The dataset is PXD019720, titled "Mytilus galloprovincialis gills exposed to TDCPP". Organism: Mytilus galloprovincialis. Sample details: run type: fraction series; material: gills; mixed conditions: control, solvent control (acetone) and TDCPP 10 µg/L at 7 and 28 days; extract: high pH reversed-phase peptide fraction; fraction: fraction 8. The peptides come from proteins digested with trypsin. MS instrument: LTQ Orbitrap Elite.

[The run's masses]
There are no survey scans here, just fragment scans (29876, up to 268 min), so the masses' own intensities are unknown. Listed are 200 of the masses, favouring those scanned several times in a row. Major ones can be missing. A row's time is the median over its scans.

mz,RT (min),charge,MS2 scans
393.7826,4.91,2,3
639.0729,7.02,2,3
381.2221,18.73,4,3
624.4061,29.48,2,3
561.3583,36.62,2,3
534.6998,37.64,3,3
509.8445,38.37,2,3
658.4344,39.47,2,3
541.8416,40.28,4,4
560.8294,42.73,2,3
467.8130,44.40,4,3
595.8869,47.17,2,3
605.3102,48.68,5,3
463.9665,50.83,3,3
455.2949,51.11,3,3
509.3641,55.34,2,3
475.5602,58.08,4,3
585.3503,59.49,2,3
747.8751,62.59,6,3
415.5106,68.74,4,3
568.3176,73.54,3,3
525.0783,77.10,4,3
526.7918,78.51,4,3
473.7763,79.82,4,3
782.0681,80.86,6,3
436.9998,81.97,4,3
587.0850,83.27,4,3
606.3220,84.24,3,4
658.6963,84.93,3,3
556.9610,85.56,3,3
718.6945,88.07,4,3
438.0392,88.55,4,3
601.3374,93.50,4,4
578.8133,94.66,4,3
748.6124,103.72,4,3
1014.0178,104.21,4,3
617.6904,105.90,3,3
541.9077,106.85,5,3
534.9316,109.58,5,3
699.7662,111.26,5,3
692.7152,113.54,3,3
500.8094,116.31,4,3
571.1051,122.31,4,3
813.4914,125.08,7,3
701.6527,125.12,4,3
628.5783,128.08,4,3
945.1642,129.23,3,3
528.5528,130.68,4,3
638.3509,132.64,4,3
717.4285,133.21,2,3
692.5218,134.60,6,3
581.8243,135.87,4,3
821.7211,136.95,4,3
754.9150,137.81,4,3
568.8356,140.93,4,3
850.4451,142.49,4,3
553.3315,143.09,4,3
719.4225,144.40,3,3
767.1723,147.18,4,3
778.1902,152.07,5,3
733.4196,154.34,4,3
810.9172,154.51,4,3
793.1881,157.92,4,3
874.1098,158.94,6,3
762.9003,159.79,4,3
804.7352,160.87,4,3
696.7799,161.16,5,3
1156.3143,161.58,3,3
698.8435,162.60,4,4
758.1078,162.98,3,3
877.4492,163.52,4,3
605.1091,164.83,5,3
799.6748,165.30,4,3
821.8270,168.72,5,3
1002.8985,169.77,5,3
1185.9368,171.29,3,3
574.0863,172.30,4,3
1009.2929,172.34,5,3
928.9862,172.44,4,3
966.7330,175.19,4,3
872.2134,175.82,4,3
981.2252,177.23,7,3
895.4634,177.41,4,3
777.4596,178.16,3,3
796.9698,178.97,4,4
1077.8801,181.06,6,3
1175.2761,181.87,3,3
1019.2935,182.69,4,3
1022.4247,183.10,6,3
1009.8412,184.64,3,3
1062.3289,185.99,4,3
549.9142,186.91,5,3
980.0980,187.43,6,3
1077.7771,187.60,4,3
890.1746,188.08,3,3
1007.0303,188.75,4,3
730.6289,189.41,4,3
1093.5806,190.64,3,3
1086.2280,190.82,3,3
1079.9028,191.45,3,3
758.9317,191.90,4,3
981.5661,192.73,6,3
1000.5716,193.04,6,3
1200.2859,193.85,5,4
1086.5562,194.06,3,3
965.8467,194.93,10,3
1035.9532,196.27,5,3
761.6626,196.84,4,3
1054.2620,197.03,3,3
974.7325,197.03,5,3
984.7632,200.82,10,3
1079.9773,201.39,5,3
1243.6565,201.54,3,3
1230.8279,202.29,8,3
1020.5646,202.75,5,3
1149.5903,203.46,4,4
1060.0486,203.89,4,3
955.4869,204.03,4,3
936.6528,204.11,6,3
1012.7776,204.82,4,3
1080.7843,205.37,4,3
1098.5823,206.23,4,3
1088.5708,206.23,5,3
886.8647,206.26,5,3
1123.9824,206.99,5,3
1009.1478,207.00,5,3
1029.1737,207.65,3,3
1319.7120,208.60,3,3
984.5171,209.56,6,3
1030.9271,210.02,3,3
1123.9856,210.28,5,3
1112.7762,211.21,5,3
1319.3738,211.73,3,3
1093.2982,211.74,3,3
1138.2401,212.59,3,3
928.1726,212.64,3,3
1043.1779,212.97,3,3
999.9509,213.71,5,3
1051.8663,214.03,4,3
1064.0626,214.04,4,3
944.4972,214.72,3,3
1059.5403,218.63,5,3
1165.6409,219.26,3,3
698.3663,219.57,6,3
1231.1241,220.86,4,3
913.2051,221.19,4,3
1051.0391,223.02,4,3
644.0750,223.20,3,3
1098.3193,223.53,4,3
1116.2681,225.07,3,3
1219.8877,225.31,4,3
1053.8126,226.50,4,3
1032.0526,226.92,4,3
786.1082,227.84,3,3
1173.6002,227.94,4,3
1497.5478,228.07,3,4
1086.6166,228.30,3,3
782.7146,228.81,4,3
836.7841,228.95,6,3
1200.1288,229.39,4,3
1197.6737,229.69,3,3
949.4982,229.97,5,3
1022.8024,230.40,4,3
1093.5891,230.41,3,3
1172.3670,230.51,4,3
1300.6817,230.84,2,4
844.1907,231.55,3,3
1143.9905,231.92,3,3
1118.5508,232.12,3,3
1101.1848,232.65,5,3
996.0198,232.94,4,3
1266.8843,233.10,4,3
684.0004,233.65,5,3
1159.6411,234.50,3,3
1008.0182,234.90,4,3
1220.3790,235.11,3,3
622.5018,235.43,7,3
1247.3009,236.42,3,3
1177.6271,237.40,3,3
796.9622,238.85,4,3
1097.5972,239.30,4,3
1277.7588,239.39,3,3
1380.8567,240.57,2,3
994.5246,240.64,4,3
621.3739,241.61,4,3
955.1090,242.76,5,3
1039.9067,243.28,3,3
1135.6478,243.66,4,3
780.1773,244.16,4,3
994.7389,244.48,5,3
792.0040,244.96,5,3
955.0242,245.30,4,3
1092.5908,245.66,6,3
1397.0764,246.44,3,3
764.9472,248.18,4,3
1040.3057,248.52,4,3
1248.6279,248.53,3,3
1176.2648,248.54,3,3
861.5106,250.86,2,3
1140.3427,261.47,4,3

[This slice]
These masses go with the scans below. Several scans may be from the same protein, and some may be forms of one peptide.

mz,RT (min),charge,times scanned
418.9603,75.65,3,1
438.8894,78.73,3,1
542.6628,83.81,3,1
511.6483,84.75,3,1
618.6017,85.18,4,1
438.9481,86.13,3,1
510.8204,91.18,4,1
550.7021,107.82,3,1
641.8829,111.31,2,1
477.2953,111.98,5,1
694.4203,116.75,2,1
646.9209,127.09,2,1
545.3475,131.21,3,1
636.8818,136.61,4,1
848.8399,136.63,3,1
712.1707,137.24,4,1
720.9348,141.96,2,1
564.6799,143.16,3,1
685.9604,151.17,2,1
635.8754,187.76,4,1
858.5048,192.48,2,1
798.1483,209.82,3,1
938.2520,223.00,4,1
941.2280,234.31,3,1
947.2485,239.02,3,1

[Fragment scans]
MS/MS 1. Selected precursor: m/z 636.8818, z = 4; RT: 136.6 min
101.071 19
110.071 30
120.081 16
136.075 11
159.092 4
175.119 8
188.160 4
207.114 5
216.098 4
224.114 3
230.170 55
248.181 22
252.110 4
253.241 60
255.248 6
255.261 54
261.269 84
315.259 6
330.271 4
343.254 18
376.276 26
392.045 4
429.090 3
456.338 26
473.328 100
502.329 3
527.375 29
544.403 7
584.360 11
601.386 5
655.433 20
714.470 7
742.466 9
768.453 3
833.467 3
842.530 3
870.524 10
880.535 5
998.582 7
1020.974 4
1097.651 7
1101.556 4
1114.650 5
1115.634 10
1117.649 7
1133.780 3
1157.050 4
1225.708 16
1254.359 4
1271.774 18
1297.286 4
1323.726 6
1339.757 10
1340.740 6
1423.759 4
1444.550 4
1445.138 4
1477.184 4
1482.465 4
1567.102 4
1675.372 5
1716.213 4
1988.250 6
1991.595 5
Leading candidate: (tmt)-LIAQSQQVQNHLLQIQPK(tmt)
Certainty: 99%
From: Dynein heavy chain, axonemal (MGAL_10B085544, A0A8B6FT09)
Assignments:
ion	m/z
Q immonium	101.071
H immonium	110.071
int. QS	216.098
int. NH-CO	224.114
tag ion	230.170
int. NH	252.110
a(1)	315.259
b(1)	343.254
y(1)	376.276
b(2)	456.338
y(2)	473.328
b(3)	527.375
y(3)-NH3	584.360
y(3)	601.386
b(4)	655.433
y(4)	714.470
b(5)	742.466
y(5)	842.530
b(6)	870.524
b(7)	998.582
b(8)	1097.651
b(9)	1225.708
b(10)	1339.757

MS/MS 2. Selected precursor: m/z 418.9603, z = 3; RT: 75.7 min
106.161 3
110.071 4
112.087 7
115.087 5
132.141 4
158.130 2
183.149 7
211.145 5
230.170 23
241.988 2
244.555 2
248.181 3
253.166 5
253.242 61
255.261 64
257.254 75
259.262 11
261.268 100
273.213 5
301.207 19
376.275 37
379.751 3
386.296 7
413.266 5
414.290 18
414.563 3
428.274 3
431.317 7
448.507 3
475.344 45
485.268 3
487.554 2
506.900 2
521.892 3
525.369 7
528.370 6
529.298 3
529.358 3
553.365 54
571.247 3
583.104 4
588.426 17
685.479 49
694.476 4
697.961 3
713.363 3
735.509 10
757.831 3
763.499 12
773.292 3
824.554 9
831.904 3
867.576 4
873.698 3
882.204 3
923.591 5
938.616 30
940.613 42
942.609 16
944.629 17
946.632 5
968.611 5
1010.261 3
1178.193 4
Leading candidate: (tmt)-AIRPLVK(tmt)
Certainty: 98%
From: 60S ribosomal protein L32 (MGAL_10B075356, A0A8B6HBC0)
Assignments:
ion	m/z
R-NH3 immonium	112.087
tag ion	230.170
a(1)	273.213
b(1)	301.207
y(1)	376.275
a(2)	386.296
b(2)	414.290
y(2)	475.344
b(3)-NH3	553.365
y(3)	588.426
y(4)	685.479
b(5)-NH3	763.499
y(5)-NH3	824.554

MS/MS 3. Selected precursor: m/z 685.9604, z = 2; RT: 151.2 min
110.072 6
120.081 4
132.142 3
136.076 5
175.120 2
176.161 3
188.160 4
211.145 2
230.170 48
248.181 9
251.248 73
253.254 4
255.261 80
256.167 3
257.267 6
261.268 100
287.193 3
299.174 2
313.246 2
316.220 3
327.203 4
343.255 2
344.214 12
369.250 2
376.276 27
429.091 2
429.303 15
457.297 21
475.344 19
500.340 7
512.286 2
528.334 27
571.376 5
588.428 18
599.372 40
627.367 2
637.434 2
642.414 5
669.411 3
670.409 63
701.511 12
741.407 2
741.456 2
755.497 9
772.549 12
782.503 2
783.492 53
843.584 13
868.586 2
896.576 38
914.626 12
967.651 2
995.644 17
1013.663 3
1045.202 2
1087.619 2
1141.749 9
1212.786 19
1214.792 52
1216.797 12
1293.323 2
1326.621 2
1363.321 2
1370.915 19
Leading candidate: (tmt)-GGLAAALLVK(tmt)
Certainty: 99%
From: Dynein heavy chain, axonemal (MGAL_10B085544, A0A8B6FT09)
Assignments:
ion	m/z
tag ion	230.170
int. LAA	256.167
b(1)	287.193
a(2)	316.220
int. LAAA	327.203
b(2)	344.214
int. AALL	369.250
y(1)	376.276
a(3)	429.303
b(3)	457.297
y(2)	475.344
a(4)	500.340
b(4)	528.334
a(5)	571.376
y(3)	588.428
b(5)	599.372
a(6)	642.414
b(6)	670.409
y(4)	701.511
a(7)	755.497
y(5)	772.549
b(7)	783.492
y(6)	843.584
a(8)	868.586
b(8)	896.576
y(7)	914.626
a(9)	967.651
b(9)	995.644
parent	1370.915

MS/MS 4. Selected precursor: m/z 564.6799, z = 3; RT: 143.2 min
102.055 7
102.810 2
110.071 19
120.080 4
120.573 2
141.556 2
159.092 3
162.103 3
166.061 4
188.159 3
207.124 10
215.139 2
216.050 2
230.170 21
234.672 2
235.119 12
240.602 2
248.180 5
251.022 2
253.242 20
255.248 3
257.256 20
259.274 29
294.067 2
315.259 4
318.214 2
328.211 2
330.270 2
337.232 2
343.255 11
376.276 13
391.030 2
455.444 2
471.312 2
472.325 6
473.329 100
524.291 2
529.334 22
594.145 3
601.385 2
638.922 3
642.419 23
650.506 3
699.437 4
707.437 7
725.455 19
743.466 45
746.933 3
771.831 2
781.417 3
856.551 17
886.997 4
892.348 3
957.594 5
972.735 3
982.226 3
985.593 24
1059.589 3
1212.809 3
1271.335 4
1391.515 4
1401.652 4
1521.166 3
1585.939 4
Leading candidate: (tmt)-LWLTLEPHPK(tmt)
Certainty: 99%
From: Dynein heavy chain, axonemal (MGAL_10B085544, A0A8B6FT09)
Assignments:
ion	m/z
E immonium	102.055
H immonium	110.071
W immonium	159.092
int. PH-CO	207.124
int. LT	215.139
tag ion	230.170
int. PH	235.119
a(1)	315.259
b(1)	343.255
y(1)	376.276
y(2)	473.329
b(2)	529.334
b(3)	642.419
y(4)	707.437
b(4)-H2O	725.455
b(4)	743.466
b(5)	856.551
a(6)	957.594
b(6)	985.593

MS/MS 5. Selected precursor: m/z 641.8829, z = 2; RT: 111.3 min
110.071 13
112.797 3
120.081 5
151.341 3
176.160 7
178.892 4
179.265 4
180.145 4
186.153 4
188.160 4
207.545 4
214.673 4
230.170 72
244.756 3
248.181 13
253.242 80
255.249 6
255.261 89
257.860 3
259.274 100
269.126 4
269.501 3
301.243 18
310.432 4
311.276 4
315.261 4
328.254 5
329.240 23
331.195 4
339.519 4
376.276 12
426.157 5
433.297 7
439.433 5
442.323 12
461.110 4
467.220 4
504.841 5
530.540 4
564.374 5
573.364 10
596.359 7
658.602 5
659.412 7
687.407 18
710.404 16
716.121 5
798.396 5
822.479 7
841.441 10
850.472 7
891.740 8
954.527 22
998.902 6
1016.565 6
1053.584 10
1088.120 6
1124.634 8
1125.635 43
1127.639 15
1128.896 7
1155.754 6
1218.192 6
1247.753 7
Leading candidate: (tmt)-VLMNYGK(tmt)
Certainty: 99%
From: Dynein heavy chain, axonemal (MGAL_10B085544, A0A8B6FT09)
Assignments:
ion	m/z
tag ion	230.170
a(1)	301.243
b(1)	329.240
y(1)	376.276
y(2)	433.297
b(2)	442.323
b(3)	573.364
y(3)	596.359
a(4)	659.412
b(4)	687.407
y(4)	710.404
a(5)	822.479
y(5)	841.441
b(5)	850.472
y(6)	954.527

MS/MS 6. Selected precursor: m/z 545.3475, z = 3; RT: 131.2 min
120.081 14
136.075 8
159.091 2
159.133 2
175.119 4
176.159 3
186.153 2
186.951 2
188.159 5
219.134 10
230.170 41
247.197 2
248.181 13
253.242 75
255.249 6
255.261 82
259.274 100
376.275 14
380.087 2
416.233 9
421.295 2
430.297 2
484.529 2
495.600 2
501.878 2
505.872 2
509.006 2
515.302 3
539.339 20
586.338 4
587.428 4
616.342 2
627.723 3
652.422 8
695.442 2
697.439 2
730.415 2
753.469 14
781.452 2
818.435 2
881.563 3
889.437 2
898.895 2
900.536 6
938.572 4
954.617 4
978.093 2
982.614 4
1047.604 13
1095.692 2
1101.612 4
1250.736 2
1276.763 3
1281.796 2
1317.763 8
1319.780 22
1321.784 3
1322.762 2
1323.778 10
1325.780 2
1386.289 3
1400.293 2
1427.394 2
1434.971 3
Leading candidate: (tmt)-K(tmt)FFTLYK(tmt)
Certainty: 99%
From: Dynein heavy chain, axonemal (MGAL_10B085544, A0A8B6FT09)
Assignments:
ion	m/z
F immonium	120.081
Y immonium	136.075
tag ion	230.170
y(1)	376.275
y(6)-H2O++	515.302
y(2)	539.339
b(1)	587.428
y(3)	652.422
y(4)	753.469
b(3)	881.563
y(5)	900.536
a(4)	954.617
b(4)	982.614
y(6)	1047.604
b(5)	1095.692

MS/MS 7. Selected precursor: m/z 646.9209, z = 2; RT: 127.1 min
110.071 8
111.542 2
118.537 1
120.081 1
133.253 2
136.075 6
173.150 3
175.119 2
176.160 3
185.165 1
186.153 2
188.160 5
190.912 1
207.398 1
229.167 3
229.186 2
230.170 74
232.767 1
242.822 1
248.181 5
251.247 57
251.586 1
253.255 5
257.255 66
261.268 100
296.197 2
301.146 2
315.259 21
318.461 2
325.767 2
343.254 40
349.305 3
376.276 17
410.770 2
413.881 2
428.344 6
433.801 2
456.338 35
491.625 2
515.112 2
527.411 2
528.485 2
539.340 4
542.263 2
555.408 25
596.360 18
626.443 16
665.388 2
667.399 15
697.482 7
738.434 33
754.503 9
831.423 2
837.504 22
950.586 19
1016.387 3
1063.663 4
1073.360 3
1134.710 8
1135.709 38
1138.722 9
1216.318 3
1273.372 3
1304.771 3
Leading candidate: (tmt)-LLVAAGYK(tmt)
Certainty: 99%
From: Aspartyl aminopeptidase (MGAL_10B022580, A0A8B6CUP0)
Assignments:
ion	m/z
Y immonium	136.075
tag ion	230.170
a(1)	315.259
b(1)	343.254
y(1)	376.276
a(2)	428.344
b(2)	456.338
a(3)	527.411
y(2)	539.340
b(3)	555.408
y(3)	596.360
b(4)	626.443
y(4)	667.399
b(5)	697.482
y(5)	738.434
b(6)	754.503
y(6)	837.504
y(7)	950.586

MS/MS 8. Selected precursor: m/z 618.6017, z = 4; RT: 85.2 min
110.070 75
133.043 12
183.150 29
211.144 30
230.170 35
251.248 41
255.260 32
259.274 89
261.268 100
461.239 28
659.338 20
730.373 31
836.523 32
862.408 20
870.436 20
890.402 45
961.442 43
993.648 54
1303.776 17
Leading candidate: (tmt)-C(cam)APTAC(cam)AHPLVAPYK(tmt)K(tmt)
Certainty: 90%
From: VWFC domain-containing protein (MGAL_10B074676, A0A8B6EZH8)
Assignments:
ion	m/z
H immonium	110.070
C(cam) immonium	133.043
tag ion	230.170
b(2)	461.239
b(4)	659.338
b(5)	730.373
a(6)	862.408
b(6)	890.402
b(7)	961.442
y(4)	993.648

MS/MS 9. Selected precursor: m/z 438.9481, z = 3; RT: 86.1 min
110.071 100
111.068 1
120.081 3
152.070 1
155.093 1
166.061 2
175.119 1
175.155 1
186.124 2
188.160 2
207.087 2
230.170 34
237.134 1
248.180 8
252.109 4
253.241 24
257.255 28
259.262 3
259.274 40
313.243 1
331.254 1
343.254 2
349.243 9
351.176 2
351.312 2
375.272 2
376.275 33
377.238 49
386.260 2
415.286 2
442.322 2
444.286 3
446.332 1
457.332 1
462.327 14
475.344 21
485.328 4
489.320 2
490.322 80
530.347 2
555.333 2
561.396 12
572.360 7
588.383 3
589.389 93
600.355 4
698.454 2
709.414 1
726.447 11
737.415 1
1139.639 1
Leading candidate: (tmt)-FLVHNVK(tmt)
Certainty: 99%
From: 60S ribosomal protein L32 (MGAL_10B075356, A0A8B6HBC0)
Assignments:
ion	m/z
H immonium	110.071
F immonium	120.081
tag ion	230.170
int. VH	237.134
int. HN	252.109
a(1)	349.243
int. VHN	351.176
y(1)	376.275
b(1)	377.238
y(2)-H2O	457.332
a(2)	462.327
y(2)	475.344
b(2)	490.322
a(3)	561.396
y(3)-NH3	572.360
b(3)	589.389
a(4)	698.454
y(4)-NH3	709.414
b(4)	726.447

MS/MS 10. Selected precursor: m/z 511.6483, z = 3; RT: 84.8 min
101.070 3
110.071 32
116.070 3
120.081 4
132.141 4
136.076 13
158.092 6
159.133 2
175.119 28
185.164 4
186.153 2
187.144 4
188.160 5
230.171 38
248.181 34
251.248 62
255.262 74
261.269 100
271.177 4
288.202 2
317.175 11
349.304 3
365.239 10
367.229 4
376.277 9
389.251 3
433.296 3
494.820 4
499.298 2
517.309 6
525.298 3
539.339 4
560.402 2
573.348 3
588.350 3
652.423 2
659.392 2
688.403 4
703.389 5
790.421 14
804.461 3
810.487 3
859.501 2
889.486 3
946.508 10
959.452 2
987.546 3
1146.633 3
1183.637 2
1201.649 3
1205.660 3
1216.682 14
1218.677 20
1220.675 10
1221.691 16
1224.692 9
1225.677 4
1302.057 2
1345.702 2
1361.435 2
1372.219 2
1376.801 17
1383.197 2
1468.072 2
Leading candidate: (tmt)-K(tmt)GVSWQTIR
Certainty: 90%
From: Dynein heavy chain, axonemal (MGAL_10B085544, A0A8B6FT09)
Assignments:
ion	m/z
Q immonium	101.070
y(1)-NH3	158.092
y(1)	175.119
tag ion	230.171
y(2)-NH3	271.177
y(2)	288.202
y(3)	389.251
y(4)-H2O	499.298
y(4)	517.309
y(5)	703.389
y(6)	790.421
y(7)	889.486
y(8)	946.508

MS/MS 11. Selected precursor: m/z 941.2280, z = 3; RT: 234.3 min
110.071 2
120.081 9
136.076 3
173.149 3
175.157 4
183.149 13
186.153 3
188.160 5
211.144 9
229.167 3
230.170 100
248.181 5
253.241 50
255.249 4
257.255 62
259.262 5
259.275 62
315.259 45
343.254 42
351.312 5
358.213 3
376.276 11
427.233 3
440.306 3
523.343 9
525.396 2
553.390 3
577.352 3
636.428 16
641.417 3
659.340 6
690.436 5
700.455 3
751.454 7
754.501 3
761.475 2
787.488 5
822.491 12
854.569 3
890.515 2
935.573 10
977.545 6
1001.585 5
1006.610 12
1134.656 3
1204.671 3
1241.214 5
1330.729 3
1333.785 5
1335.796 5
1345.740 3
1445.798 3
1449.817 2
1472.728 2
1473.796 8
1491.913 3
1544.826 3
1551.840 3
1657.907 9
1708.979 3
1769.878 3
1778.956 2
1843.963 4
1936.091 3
Leading candidate: (tmt)-IPIFSVDLTDK(tmt)QALADLFK(tmt)
Certainty: 99%
From: UDP-glucose 4-epimerase (MGAL_10B002216, A0A8B6EYS4)
Assignments:
ion	m/z
F immonium	120.081
tag ion	230.170
a(1)	315.259
b(1)	343.254
int. PIF	358.213
y(1)	376.276
b(2)	440.306
y(2)	523.343
a(3)	525.396
b(3)	553.390
y(3)	636.428
int. PIFSVD	659.340
b(4)	700.455
y(4)	751.454
b(5)	787.488
y(5)	822.491
y(6)	935.573
b(7)	1001.585
y(7)	1006.610
y(8)	1134.656
b(10)	1330.729
y(9)	1491.913
y(13)	1936.091

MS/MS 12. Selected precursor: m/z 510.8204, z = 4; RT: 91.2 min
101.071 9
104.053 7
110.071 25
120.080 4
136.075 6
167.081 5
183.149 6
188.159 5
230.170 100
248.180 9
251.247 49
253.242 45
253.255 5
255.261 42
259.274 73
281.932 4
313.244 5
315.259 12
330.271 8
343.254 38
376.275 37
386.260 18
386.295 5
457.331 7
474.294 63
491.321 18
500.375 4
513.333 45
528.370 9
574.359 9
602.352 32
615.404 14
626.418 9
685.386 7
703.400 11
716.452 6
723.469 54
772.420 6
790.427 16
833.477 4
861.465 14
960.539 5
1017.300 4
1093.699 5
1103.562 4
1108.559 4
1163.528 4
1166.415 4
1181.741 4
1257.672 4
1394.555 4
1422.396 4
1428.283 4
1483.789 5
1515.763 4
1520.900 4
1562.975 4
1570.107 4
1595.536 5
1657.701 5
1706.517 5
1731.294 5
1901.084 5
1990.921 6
Leading candidate: (tmt)-IMQTSAVK(tmt)PLHK(tmt)
Certainty: 99%
From: Dynein heavy chain, axonemal (MGAL_10B085544, A0A8B6FT09)
Assignments:
ion	m/z
Q immonium	101.071
M immonium	104.053
H immonium	110.071
tag ion	230.170
a(1)	315.259
b(1)	343.254
y(1)	376.275
int. VK(tmt)	457.331
b(2)	474.294
y(2)	513.333
int. AVK(tmt)	528.370
a(3)	574.359
b(3)	602.352
int. SAVK(tmt)	615.404
y(3)	626.418
b(4)-H2O	685.386
b(4)	703.400
y(4)	723.469
b(5)-H2O	772.420
b(5)	790.427
a(6)	833.477
b(6)	861.465
b(7)	960.539

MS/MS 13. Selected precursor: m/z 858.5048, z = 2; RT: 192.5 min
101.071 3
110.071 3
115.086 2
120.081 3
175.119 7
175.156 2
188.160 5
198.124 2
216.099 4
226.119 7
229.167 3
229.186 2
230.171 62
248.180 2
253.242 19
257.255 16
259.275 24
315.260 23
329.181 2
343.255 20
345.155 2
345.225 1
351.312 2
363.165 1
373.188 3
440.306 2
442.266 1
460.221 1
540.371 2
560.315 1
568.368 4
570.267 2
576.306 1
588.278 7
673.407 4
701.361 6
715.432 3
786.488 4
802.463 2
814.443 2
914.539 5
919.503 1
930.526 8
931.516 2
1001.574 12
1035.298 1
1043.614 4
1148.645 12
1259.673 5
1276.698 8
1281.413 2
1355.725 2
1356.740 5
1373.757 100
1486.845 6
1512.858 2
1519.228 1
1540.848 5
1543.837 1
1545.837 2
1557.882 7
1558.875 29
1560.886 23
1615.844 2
Leading candidate: (tmt)-LPQFSQILSQVAR
Certainty: 99%
From: Dynein heavy chain, axonemal (MGAL_10B085544, A0A8B6FT09)
Assignments:
ion	m/z
Q immonium	101.071
F immonium	120.081
y(1)	175.119
int. PQ-CO	198.124
int. SQ	216.099
int. PQ	226.119
tag ion	230.171
a(1)	315.260
int. SQI	329.181
b(1)	343.255
int. QFS-H2O	345.155
y(3)	345.225
int. QFS	363.165
int. PQF	373.188
b(2)	440.306
int. SQIL	442.266
int. PQFS	460.221
a(3)	540.371
y(5)	560.315
b(3)	568.368
int. PQFSQ	588.278
y(6)	673.407
int. PQFSQI	701.361
b(4)	715.432
y(7)	786.488
b(5)	802.463
y(8)	914.539
b(6)	930.526
y(9)	1001.574
b(7)	1043.614
y(10)	1148.645
y(11)-NH3	1259.673
y(11)	1276.698
y(12)-H2O	1355.725
y(12)-NH3	1356.740
y(12)	1373.757

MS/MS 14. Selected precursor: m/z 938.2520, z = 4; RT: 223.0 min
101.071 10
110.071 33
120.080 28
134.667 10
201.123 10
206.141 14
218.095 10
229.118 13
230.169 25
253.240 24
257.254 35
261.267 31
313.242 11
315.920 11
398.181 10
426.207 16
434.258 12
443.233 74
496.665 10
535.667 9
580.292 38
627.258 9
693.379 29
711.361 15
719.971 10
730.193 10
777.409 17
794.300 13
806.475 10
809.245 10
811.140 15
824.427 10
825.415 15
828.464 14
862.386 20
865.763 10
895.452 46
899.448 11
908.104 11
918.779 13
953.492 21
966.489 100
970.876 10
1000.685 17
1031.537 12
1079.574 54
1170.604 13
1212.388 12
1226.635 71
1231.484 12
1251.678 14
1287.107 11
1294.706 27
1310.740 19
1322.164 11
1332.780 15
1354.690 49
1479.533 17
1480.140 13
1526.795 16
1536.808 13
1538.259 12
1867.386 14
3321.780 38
Leading candidate: (tmt)-GFYNLEK(tmt)PGEFTNIVDIQFLAAMIHPGGGR
Certainty: 90%
From: Dynein heavy chain, axonemal (MGAL_10B085544, A0A8B6FT09)
Assignments:
ion	m/z
Q immonium	101.071
H immonium	110.071
F immonium	120.080
int. DI-CO	201.123
int. DI	229.118
tag ion	230.169
y(5)-NH3	426.207
b(2)	434.258
y(5)	443.233
y(6)	580.292
y(7)	693.379
b(4)	711.361
y(8)	824.427
y(9)	895.452
b(6)	953.492
y(10)	966.489
y(11)	1079.574
y(12)	1226.635
b(7)	1310.740
y(13)	1354.690

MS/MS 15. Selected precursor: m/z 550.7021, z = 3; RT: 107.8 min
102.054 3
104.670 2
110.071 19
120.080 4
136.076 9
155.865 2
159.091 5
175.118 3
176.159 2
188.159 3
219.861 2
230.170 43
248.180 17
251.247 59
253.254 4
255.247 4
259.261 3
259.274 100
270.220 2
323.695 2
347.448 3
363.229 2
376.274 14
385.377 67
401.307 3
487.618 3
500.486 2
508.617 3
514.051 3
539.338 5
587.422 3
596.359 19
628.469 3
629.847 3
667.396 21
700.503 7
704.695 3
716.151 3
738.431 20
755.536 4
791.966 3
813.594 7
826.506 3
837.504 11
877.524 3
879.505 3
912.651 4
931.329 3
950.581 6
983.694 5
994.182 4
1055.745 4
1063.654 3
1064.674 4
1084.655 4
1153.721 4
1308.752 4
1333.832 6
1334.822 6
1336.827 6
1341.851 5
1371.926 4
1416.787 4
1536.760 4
Compared with scan 7, this peptide measures about 357.26 Da heavier. The peaks in common include scan 7's y(1), y(2), y(3), y(4), y(5), y(6) and y(7). Moved by the same mass: that scan's b(1) to 700.503 (b(2) here), b(2) to 813.594 (b(3) here), b(3) to 912.651 (b(4) here), b(4) to 983.694 (b(5) here).
Leading candidate: (tmt)-K(tmt)LLVAAGYK(tmt)
Certainty: 99%
From: Aspartyl aminopeptidase (MGAL_10B022580, A0A8B6CUP0)
Assignments:
ion	m/z
Y immonium	136.076
tag ion	230.170
y(1)	376.274
y(2)	539.338
b(1)	587.422
y(3)	596.359
y(4)	667.396
b(2)	700.503
y(5)	738.431
b(3)	813.594
y(6)	837.504
b(4)	912.651
y(7)	950.581
b(5)	983.694
y(8)	1063.654

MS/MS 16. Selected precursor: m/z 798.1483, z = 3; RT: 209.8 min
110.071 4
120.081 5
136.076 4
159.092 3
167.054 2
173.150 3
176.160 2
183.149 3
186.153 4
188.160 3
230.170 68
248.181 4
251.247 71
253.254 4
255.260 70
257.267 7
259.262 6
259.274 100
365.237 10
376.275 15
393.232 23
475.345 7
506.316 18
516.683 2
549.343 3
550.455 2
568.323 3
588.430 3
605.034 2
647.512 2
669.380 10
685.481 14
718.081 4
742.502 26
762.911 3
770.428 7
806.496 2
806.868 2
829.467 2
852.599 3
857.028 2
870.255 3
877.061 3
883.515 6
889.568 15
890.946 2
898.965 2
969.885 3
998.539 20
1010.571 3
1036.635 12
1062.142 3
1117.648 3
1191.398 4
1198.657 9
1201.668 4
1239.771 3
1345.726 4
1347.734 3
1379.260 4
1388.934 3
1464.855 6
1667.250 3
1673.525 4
Leading candidate: (tmt)-YLYTLDK(tmt)FFGPLVK(tmt) as its M+1 isotope
Certainty: 99%
From: Dynein heavy chain, axonemal (MGAL_10B085544, A0A8B6FT09)
Assignments:
ion	m/z
F immonium	120.081
Y immonium	136.076
tag ion	230.170
a(1)	365.237
y(1)	376.275
b(1)	393.232
y(2)	475.345
b(2)	506.316
y(3)	588.430
b(3)	669.380
y(4)	685.481
y(5)	742.502
b(4)	770.428
b(5)	883.515
y(6)	889.568
b(6)	998.539
y(7)	1036.635

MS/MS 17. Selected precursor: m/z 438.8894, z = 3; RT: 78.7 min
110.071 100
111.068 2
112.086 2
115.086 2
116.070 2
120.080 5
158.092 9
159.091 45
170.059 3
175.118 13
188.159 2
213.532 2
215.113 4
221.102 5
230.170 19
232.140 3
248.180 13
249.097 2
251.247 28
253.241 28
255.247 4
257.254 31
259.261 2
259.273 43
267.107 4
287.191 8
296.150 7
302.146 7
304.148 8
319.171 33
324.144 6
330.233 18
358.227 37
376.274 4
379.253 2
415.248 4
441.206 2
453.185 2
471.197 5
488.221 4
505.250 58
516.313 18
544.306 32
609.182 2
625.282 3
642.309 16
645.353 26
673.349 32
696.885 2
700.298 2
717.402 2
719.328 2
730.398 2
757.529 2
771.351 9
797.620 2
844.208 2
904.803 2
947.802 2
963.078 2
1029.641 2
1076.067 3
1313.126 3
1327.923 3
Leading candidate: (tmt)-GAWEHWSGR
Certainty: 99%
From: Dynein heavy chain, axonemal (MGAL_10B085544, A0A8B6FT09)
Assignments:
ion	m/z
H immonium	110.071
R-NH3 immonium	112.086
y(1)-NH3	158.092
W immonium	159.091
y(1)	175.118
y(2)-NH3	215.113
tag ion	230.170
y(2)	232.140
int. EH-H2O	249.097
int. EH	267.107
b(1)	287.191
int. HW-CO	296.150
y(3)-NH3	302.146
y(3)	319.171
int. HW	324.144
a(2)	330.233
b(2)	358.227
int. WEH	453.185
y(4)-NH3	488.221
y(4)	505.250
a(3)	516.313
b(3)	544.306
y(5)-NH3	625.282
y(5)	642.309
a(4)	645.353
b(4)	673.349
y(6)	771.351

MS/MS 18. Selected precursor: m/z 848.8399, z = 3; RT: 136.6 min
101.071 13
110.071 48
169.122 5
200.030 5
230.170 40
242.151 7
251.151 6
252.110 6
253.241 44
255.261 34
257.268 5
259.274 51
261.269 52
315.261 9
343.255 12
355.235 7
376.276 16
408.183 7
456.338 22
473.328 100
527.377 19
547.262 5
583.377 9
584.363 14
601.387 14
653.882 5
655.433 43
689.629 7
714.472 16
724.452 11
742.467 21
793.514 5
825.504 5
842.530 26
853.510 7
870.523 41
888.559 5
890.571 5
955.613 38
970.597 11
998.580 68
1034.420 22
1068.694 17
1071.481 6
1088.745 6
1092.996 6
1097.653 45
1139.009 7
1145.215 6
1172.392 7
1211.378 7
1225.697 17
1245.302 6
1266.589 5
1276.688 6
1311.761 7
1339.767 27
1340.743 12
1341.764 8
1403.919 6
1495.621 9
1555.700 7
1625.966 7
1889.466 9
The same neutral mass as scan 1, in a different charge state and at about the same time. Recurring here: that scan's b(6), b(7), b(8), y(1), y(2), y(3), y(4) and y(5).
Leading candidate: (tmt)-LIAQSQQVQNHLLQIQPK(tmt)
Certainty: 99%
From: Dynein heavy chain, axonemal (MGAL_10B085544, A0A8B6FT09)
Assignments:
ion	m/z
Q immonium	101.071
H immonium	110.071
tag ion	230.170
int. LQ	242.151
int. HL	251.151
int. NH	252.110
a(1)	315.261
b(1)	343.255
int. LLQ	355.235
y(1)	376.276
b(2)	456.338
y(2)	473.328
b(3)	527.377
y(3)-H2O	583.377
y(3)-NH3	584.363
y(3)	601.387
b(4)	655.433
y(4)	714.472
b(5)-H2O	724.452
b(5)	742.467
y(5)-NH3	825.504
y(5)	842.530
b(6)	870.523
y(6)	955.613
b(7)	998.580
y(7)	1068.694
b(8)	1097.653

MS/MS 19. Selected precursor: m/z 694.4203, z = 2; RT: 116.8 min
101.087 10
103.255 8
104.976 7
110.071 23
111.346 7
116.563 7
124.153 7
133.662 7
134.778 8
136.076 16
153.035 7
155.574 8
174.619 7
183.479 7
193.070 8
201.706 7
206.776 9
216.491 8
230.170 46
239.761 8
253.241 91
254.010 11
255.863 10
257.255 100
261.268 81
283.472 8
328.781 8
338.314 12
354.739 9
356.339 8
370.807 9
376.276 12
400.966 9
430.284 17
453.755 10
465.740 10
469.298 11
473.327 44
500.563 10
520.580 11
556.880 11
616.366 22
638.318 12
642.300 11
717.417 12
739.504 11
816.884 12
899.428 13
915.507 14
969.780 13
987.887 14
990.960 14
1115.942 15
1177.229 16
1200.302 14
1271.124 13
Leading candidate: (tmt)-SIWTPTPK(tmt)
Certainty: 75%
Competing matches: another sequence or form (25%)
From: Inverted formin-2 (MGAL_10B072743, A0A8B6F2R8), if the peptide is right
Assignments:
ion	m/z
tag ion	230.170
y(1)	376.276
b(2)	430.284
y(2)	473.327
b(3)	616.366
b(4)	717.417
b(6)	915.507

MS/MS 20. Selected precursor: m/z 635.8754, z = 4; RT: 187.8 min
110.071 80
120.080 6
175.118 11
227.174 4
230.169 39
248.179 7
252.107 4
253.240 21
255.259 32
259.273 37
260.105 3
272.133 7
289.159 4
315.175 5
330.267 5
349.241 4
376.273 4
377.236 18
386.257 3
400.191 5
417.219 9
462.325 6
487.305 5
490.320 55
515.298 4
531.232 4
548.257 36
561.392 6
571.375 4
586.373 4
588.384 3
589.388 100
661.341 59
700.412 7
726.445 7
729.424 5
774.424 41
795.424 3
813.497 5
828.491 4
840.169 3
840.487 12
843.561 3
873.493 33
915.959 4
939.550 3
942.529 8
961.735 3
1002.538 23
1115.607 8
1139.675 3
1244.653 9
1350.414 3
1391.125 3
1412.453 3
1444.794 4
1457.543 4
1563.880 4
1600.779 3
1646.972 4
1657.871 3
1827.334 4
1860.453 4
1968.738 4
Relative to scan 9, the neutral mass is about 1225.65 Da heavier. The peaks in common include that scan's b(1), b(2), b(3) and b(4).
Leading candidate: (tmt)-FLVHNVK(tmt)ELEVLLMQNR
Certainty: 99%
From: 60S ribosomal protein L32 (MGAL_10B075356, A0A8B6HBC0)
Assignments:
ion	m/z
H immonium	110.071
F immonium	120.080
y(1)	175.118
int. LL	227.174
tag ion	230.169
int. HN	252.107
int. MQ	260.105
y(2)-NH3	272.133
y(2)	289.159
a(1)	349.241
b(1)	377.236
y(3)-NH3	400.191
y(3)	417.219
a(2)	462.325
int. K(tmt)E	487.305
b(2)	490.320
y(4)-NH3	531.232
y(4)	548.257
a(3)	561.392
b(3)-H2O	571.375
int. VK(tmt)E	586.373
b(3)	589.388
y(5)	661.341
int. NVK(tmt)E	700.412
b(4)	726.445
y(6)	774.424
b(5)	840.487
y(7)	873.493
b(6)	939.550
y(8)	1002.538
y(10)	1244.653

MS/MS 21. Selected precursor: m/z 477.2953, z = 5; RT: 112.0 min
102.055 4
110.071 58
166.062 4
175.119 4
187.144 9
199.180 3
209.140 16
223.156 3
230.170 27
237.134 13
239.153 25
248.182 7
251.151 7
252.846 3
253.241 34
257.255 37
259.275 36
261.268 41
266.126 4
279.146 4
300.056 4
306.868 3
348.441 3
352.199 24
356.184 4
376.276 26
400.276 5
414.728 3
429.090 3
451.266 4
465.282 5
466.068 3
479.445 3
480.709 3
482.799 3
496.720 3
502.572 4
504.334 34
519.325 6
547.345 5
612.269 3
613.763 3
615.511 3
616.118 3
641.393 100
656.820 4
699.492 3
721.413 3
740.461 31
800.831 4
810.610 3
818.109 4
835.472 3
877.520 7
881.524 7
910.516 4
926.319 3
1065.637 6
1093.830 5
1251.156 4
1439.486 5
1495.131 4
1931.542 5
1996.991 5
Leading candidate: (tmt)-TK(tmt)FETLITIHVHQK(tmt)
Certainty: 98%
From: Dynein heavy chain, axonemal (MGAL_10B085544, A0A8B6FT09)
Assignments:
ion	m/z
E immonium	102.055
H immonium	110.071
tag ion	230.170
int. TIH	352.199
y(1)	376.276
int. TIHV	451.266
int. ITIH	465.282
b(4)++	482.799
y(2)	504.334
y(3)	641.393
y(4)	740.461
y(5)	877.520
b(5)	1065.637

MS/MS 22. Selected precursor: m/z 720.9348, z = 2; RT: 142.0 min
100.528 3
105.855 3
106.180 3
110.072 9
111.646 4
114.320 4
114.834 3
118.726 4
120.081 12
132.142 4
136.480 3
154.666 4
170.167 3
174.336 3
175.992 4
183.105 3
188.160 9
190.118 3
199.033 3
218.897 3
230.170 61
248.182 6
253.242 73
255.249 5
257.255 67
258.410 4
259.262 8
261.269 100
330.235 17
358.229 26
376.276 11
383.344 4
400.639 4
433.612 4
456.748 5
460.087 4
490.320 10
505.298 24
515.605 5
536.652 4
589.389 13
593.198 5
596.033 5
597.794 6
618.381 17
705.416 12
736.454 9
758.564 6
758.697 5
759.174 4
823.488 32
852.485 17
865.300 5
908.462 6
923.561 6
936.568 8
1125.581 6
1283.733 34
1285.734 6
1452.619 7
Leading candidate: (tmt)-QFISFVNK(tmt)
Certainty: 99%
From: Aspartyl aminopeptidase (MGAL_10B022580, A0A8B6CUP0)
Assignments:
ion	m/z
F immonium	120.081
tag ion	230.170
a(1)	330.235
b(1)	358.229
y(1)	376.276
y(2)	490.320
b(2)	505.298
y(3)	589.389
b(3)	618.381
b(4)	705.416
y(4)	736.454
y(5)	823.488
b(5)	852.485
y(6)	936.568

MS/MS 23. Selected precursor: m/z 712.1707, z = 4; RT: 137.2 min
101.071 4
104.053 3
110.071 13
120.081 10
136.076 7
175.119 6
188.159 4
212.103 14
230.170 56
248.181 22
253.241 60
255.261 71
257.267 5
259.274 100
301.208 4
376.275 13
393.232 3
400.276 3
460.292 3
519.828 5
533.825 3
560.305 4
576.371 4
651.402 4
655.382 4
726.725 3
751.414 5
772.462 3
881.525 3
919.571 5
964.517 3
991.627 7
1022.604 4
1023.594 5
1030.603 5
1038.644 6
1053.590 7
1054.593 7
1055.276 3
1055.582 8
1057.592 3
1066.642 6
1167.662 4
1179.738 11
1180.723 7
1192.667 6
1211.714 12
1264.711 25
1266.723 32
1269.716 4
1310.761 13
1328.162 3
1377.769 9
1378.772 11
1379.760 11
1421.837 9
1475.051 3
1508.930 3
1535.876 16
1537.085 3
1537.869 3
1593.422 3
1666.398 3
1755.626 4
Leading candidate: (tmt)-FK(tmt)GQFLMPNIGYGSNK(tmt)K(tmt)
Certainty: 90%
From: 60S ribosomal protein L32 (MGAL_10B075356, A0A8B6HBC0)
Assignments:
ion	m/z
Q immonium	101.071
M immonium	104.053
F immonium	120.081
Y immonium	136.076
tag ion	230.170
y(1)	376.275
b(4)++	460.292
b(5)++	533.825
b(4)	919.571
y(5)	991.627
a(5)	1038.644
b(5)	1066.642
b(6)	1179.738
y(7)	1211.714
b(7)	1310.761
y(10)	1535.876

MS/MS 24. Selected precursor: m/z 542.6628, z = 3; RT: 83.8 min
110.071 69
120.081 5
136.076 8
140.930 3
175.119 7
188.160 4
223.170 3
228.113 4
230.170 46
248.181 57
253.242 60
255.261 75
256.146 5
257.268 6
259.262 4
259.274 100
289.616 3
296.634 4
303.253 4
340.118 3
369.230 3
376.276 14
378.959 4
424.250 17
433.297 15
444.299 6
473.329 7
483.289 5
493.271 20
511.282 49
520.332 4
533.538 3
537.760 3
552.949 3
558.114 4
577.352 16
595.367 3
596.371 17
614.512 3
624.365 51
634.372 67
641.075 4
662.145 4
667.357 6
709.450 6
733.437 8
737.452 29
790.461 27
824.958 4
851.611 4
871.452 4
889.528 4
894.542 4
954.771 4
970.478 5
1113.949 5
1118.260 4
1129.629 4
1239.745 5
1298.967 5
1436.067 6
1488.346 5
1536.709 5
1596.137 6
Leading candidate: (tmt)-GHSLLVGVGGSGK(tmt)
Certainty: 99%
From: Dynein heavy chain, axonemal (MGAL_10B085544, A0A8B6FT09)
Assignments:
ion	m/z
H immonium	110.071
tag ion	230.170
b(3)++	256.146
b(5)++	369.230
y(1)	376.276
b(2)	424.250
y(2)	433.297
a(3)	483.289
b(3)-H2O	493.271
b(3)	511.282
y(3)	520.332
y(4)	577.352
a(4)	596.371
b(4)	624.365
y(5)	634.372
y(6)	733.437
b(5)	737.452
y(7)	790.461
y(8)	889.528

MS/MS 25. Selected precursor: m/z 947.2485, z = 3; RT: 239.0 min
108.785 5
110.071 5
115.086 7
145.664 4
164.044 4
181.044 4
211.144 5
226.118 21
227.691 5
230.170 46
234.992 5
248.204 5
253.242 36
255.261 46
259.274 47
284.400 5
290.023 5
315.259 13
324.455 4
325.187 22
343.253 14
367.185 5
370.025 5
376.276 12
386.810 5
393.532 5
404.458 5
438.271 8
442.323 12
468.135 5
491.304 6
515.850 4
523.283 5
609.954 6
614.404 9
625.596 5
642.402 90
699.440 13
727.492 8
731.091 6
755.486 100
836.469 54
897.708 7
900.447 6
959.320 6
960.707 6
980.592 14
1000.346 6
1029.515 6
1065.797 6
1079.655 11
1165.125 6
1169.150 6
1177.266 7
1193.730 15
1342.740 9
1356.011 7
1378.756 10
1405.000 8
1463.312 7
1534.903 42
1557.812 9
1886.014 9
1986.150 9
Leading candidate: (tmt)-IVAEIPQVLLPLMK(tmt)PFTDK(tmt)
Certainty: 99%
From: Dynein heavy chain, axonemal (MGAL_10B085544, A0A8B6FT09)
Assignments:
ion	m/z
int. IP	211.144
int. PQ	226.118
tag ion	230.170
a(1)	315.259
int. PQV	325.187
b(1)	343.253
y(1)	376.276
int. IPQV	438.271
b(2)	442.323
y(2)	491.304
a(4)	614.404
b(4)	642.402
int. PLMK(tmt)	699.440
a(5)	727.492
b(5)	755.486
y(5)	836.469
b(7)	980.592
b(8)	1079.655
y(6)	1193.730
y(9)	1534.903

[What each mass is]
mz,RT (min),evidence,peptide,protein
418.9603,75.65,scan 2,(tmt)-AIRPLVK(tmt),60S ribosomal protein L32 (A0A8B6HBC0)
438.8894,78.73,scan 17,(tmt)-GAWEHWSGR,"Dynein heavy chain, axonemal (A0A8B6FT09)"
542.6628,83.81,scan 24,(tmt)-GHSLLVGVGGSGK(tmt),"Dynein heavy chain, axonemal (A0A8B6FT09)"
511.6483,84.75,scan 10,(tmt)-K(tmt)GVSWQTIR,"Dynein heavy chain, axonemal (A0A8B6FT09)"
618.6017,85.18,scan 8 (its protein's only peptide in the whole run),(tmt)-C(cam)APTAC(cam)AHPLVAPYK(tmt)K(tmt),VWFC domain-containing protein (A0A8B6EZH8) (rests on one peptide)
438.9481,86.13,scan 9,(tmt)-FLVHNVK(tmt),60S ribosomal protein L32 (A0A8B6HBC0)
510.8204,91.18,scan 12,(tmt)-IMQTSAVK(tmt)PLHK(tmt),"Dynein heavy chain, axonemal (A0A8B6FT09)"
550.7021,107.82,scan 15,(tmt)-K(tmt)LLVAAGYK(tmt),Aspartyl aminopeptidase (A0A8B6CUP0)
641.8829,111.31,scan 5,(tmt)-VLMNYGK(tmt),"Dynein heavy chain, axonemal (A0A8B6FT09)"
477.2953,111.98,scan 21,(tmt)-TK(tmt)FETLITIHVHQK(tmt),"Dynein heavy chain, axonemal (A0A8B6FT09)"
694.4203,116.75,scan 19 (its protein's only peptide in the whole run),(tmt)-SIWTPTPK(tmt) (uncertain),"Inverted formin-2 (A0A8B6F2R8), if the peptide is right (rests on one peptide)"
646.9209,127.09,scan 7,(tmt)-LLVAAGYK(tmt),Aspartyl aminopeptidase (A0A8B6CUP0)
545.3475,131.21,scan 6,(tmt)-K(tmt)FFTLYK(tmt),"Dynein heavy chain, axonemal (A0A8B6FT09)"
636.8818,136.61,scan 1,(tmt)-LIAQSQQVQNHLLQIQPK(tmt),"Dynein heavy chain, axonemal (A0A8B6FT09)"
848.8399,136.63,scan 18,(tmt)-LIAQSQQVQNHLLQIQPK(tmt),"Dynein heavy chain, axonemal (A0A8B6FT09)"
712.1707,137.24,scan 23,(tmt)-FK(tmt)GQFLMPNIGYGSNK(tmt)K(tmt),60S ribosomal protein L32 (A0A8B6HBC0)
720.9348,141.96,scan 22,(tmt)-QFISFVNK(tmt),Aspartyl aminopeptidase (A0A8B6CUP0)
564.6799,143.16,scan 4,(tmt)-LWLTLEPHPK(tmt),"Dynein heavy chain, axonemal (A0A8B6FT09)"
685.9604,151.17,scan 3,(tmt)-GGLAAALLVK(tmt),"Dynein heavy chain, axonemal (A0A8B6FT09)"
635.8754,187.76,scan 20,(tmt)-FLVHNVK(tmt)ELEVLLMQNR,60S ribosomal protein L32 (A0A8B6HBC0)
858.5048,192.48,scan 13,(tmt)-LPQFSQILSQVAR,"Dynein heavy chain, axonemal (A0A8B6FT09)"
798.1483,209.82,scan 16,(tmt)-YLYTLDK(tmt)FFGPLVK(tmt) as its M+1 isotope,"Dynein heavy chain, axonemal (A0A8B6FT09)"
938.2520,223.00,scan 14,(tmt)-GFYNLEK(tmt)PGEFTNIVDIQFLAAMIHPGGGR,"Dynein heavy chain, axonemal (A0A8B6FT09)"
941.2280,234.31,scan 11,(tmt)-IPIFSVDLTDK(tmt)QALADLFK(tmt),UDP-glucose 4-epimerase (A0A8B6EYS4)
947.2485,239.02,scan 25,(tmt)-IVAEIPQVLLPLMK(tmt)PFTDK(tmt),"Dynein heavy chain, axonemal (A0A8B6FT09)"

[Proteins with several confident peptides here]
- Scans 1, 3, 4, 5, 6, 10, 12, 13, 14, 16, 17, 18, 21, 24 and 25: 14 peptides of Dynein heavy chain, axonemal (MGAL_10B085544, A0A8B6FT09). These scans cover residues 407-420, 651-657, 749-758, 821-839, 1104-1115, 1316-1333, 1897-1910, 2146-2152, 2547-2555, 2694-2723, 2959-2971, 3961-3973, 4137-4146 and 4244-4252 of its 4635 residues.
- Scans 2, 9, 20 and 23: 4 peptides of 60S ribosomal protein L32 (MGAL_10B075356, A0A8B6HBC0). These scans cover residues 2-8, 48-64 and 76-92 of its 134 residues.
- Scans 7, 15 and 22: 3 peptides of Aspartyl aminopeptidase (MGAL_10B022580, A0A8B6CUP0). These scans cover residues 24-31 and 44-52 of its 476 residues.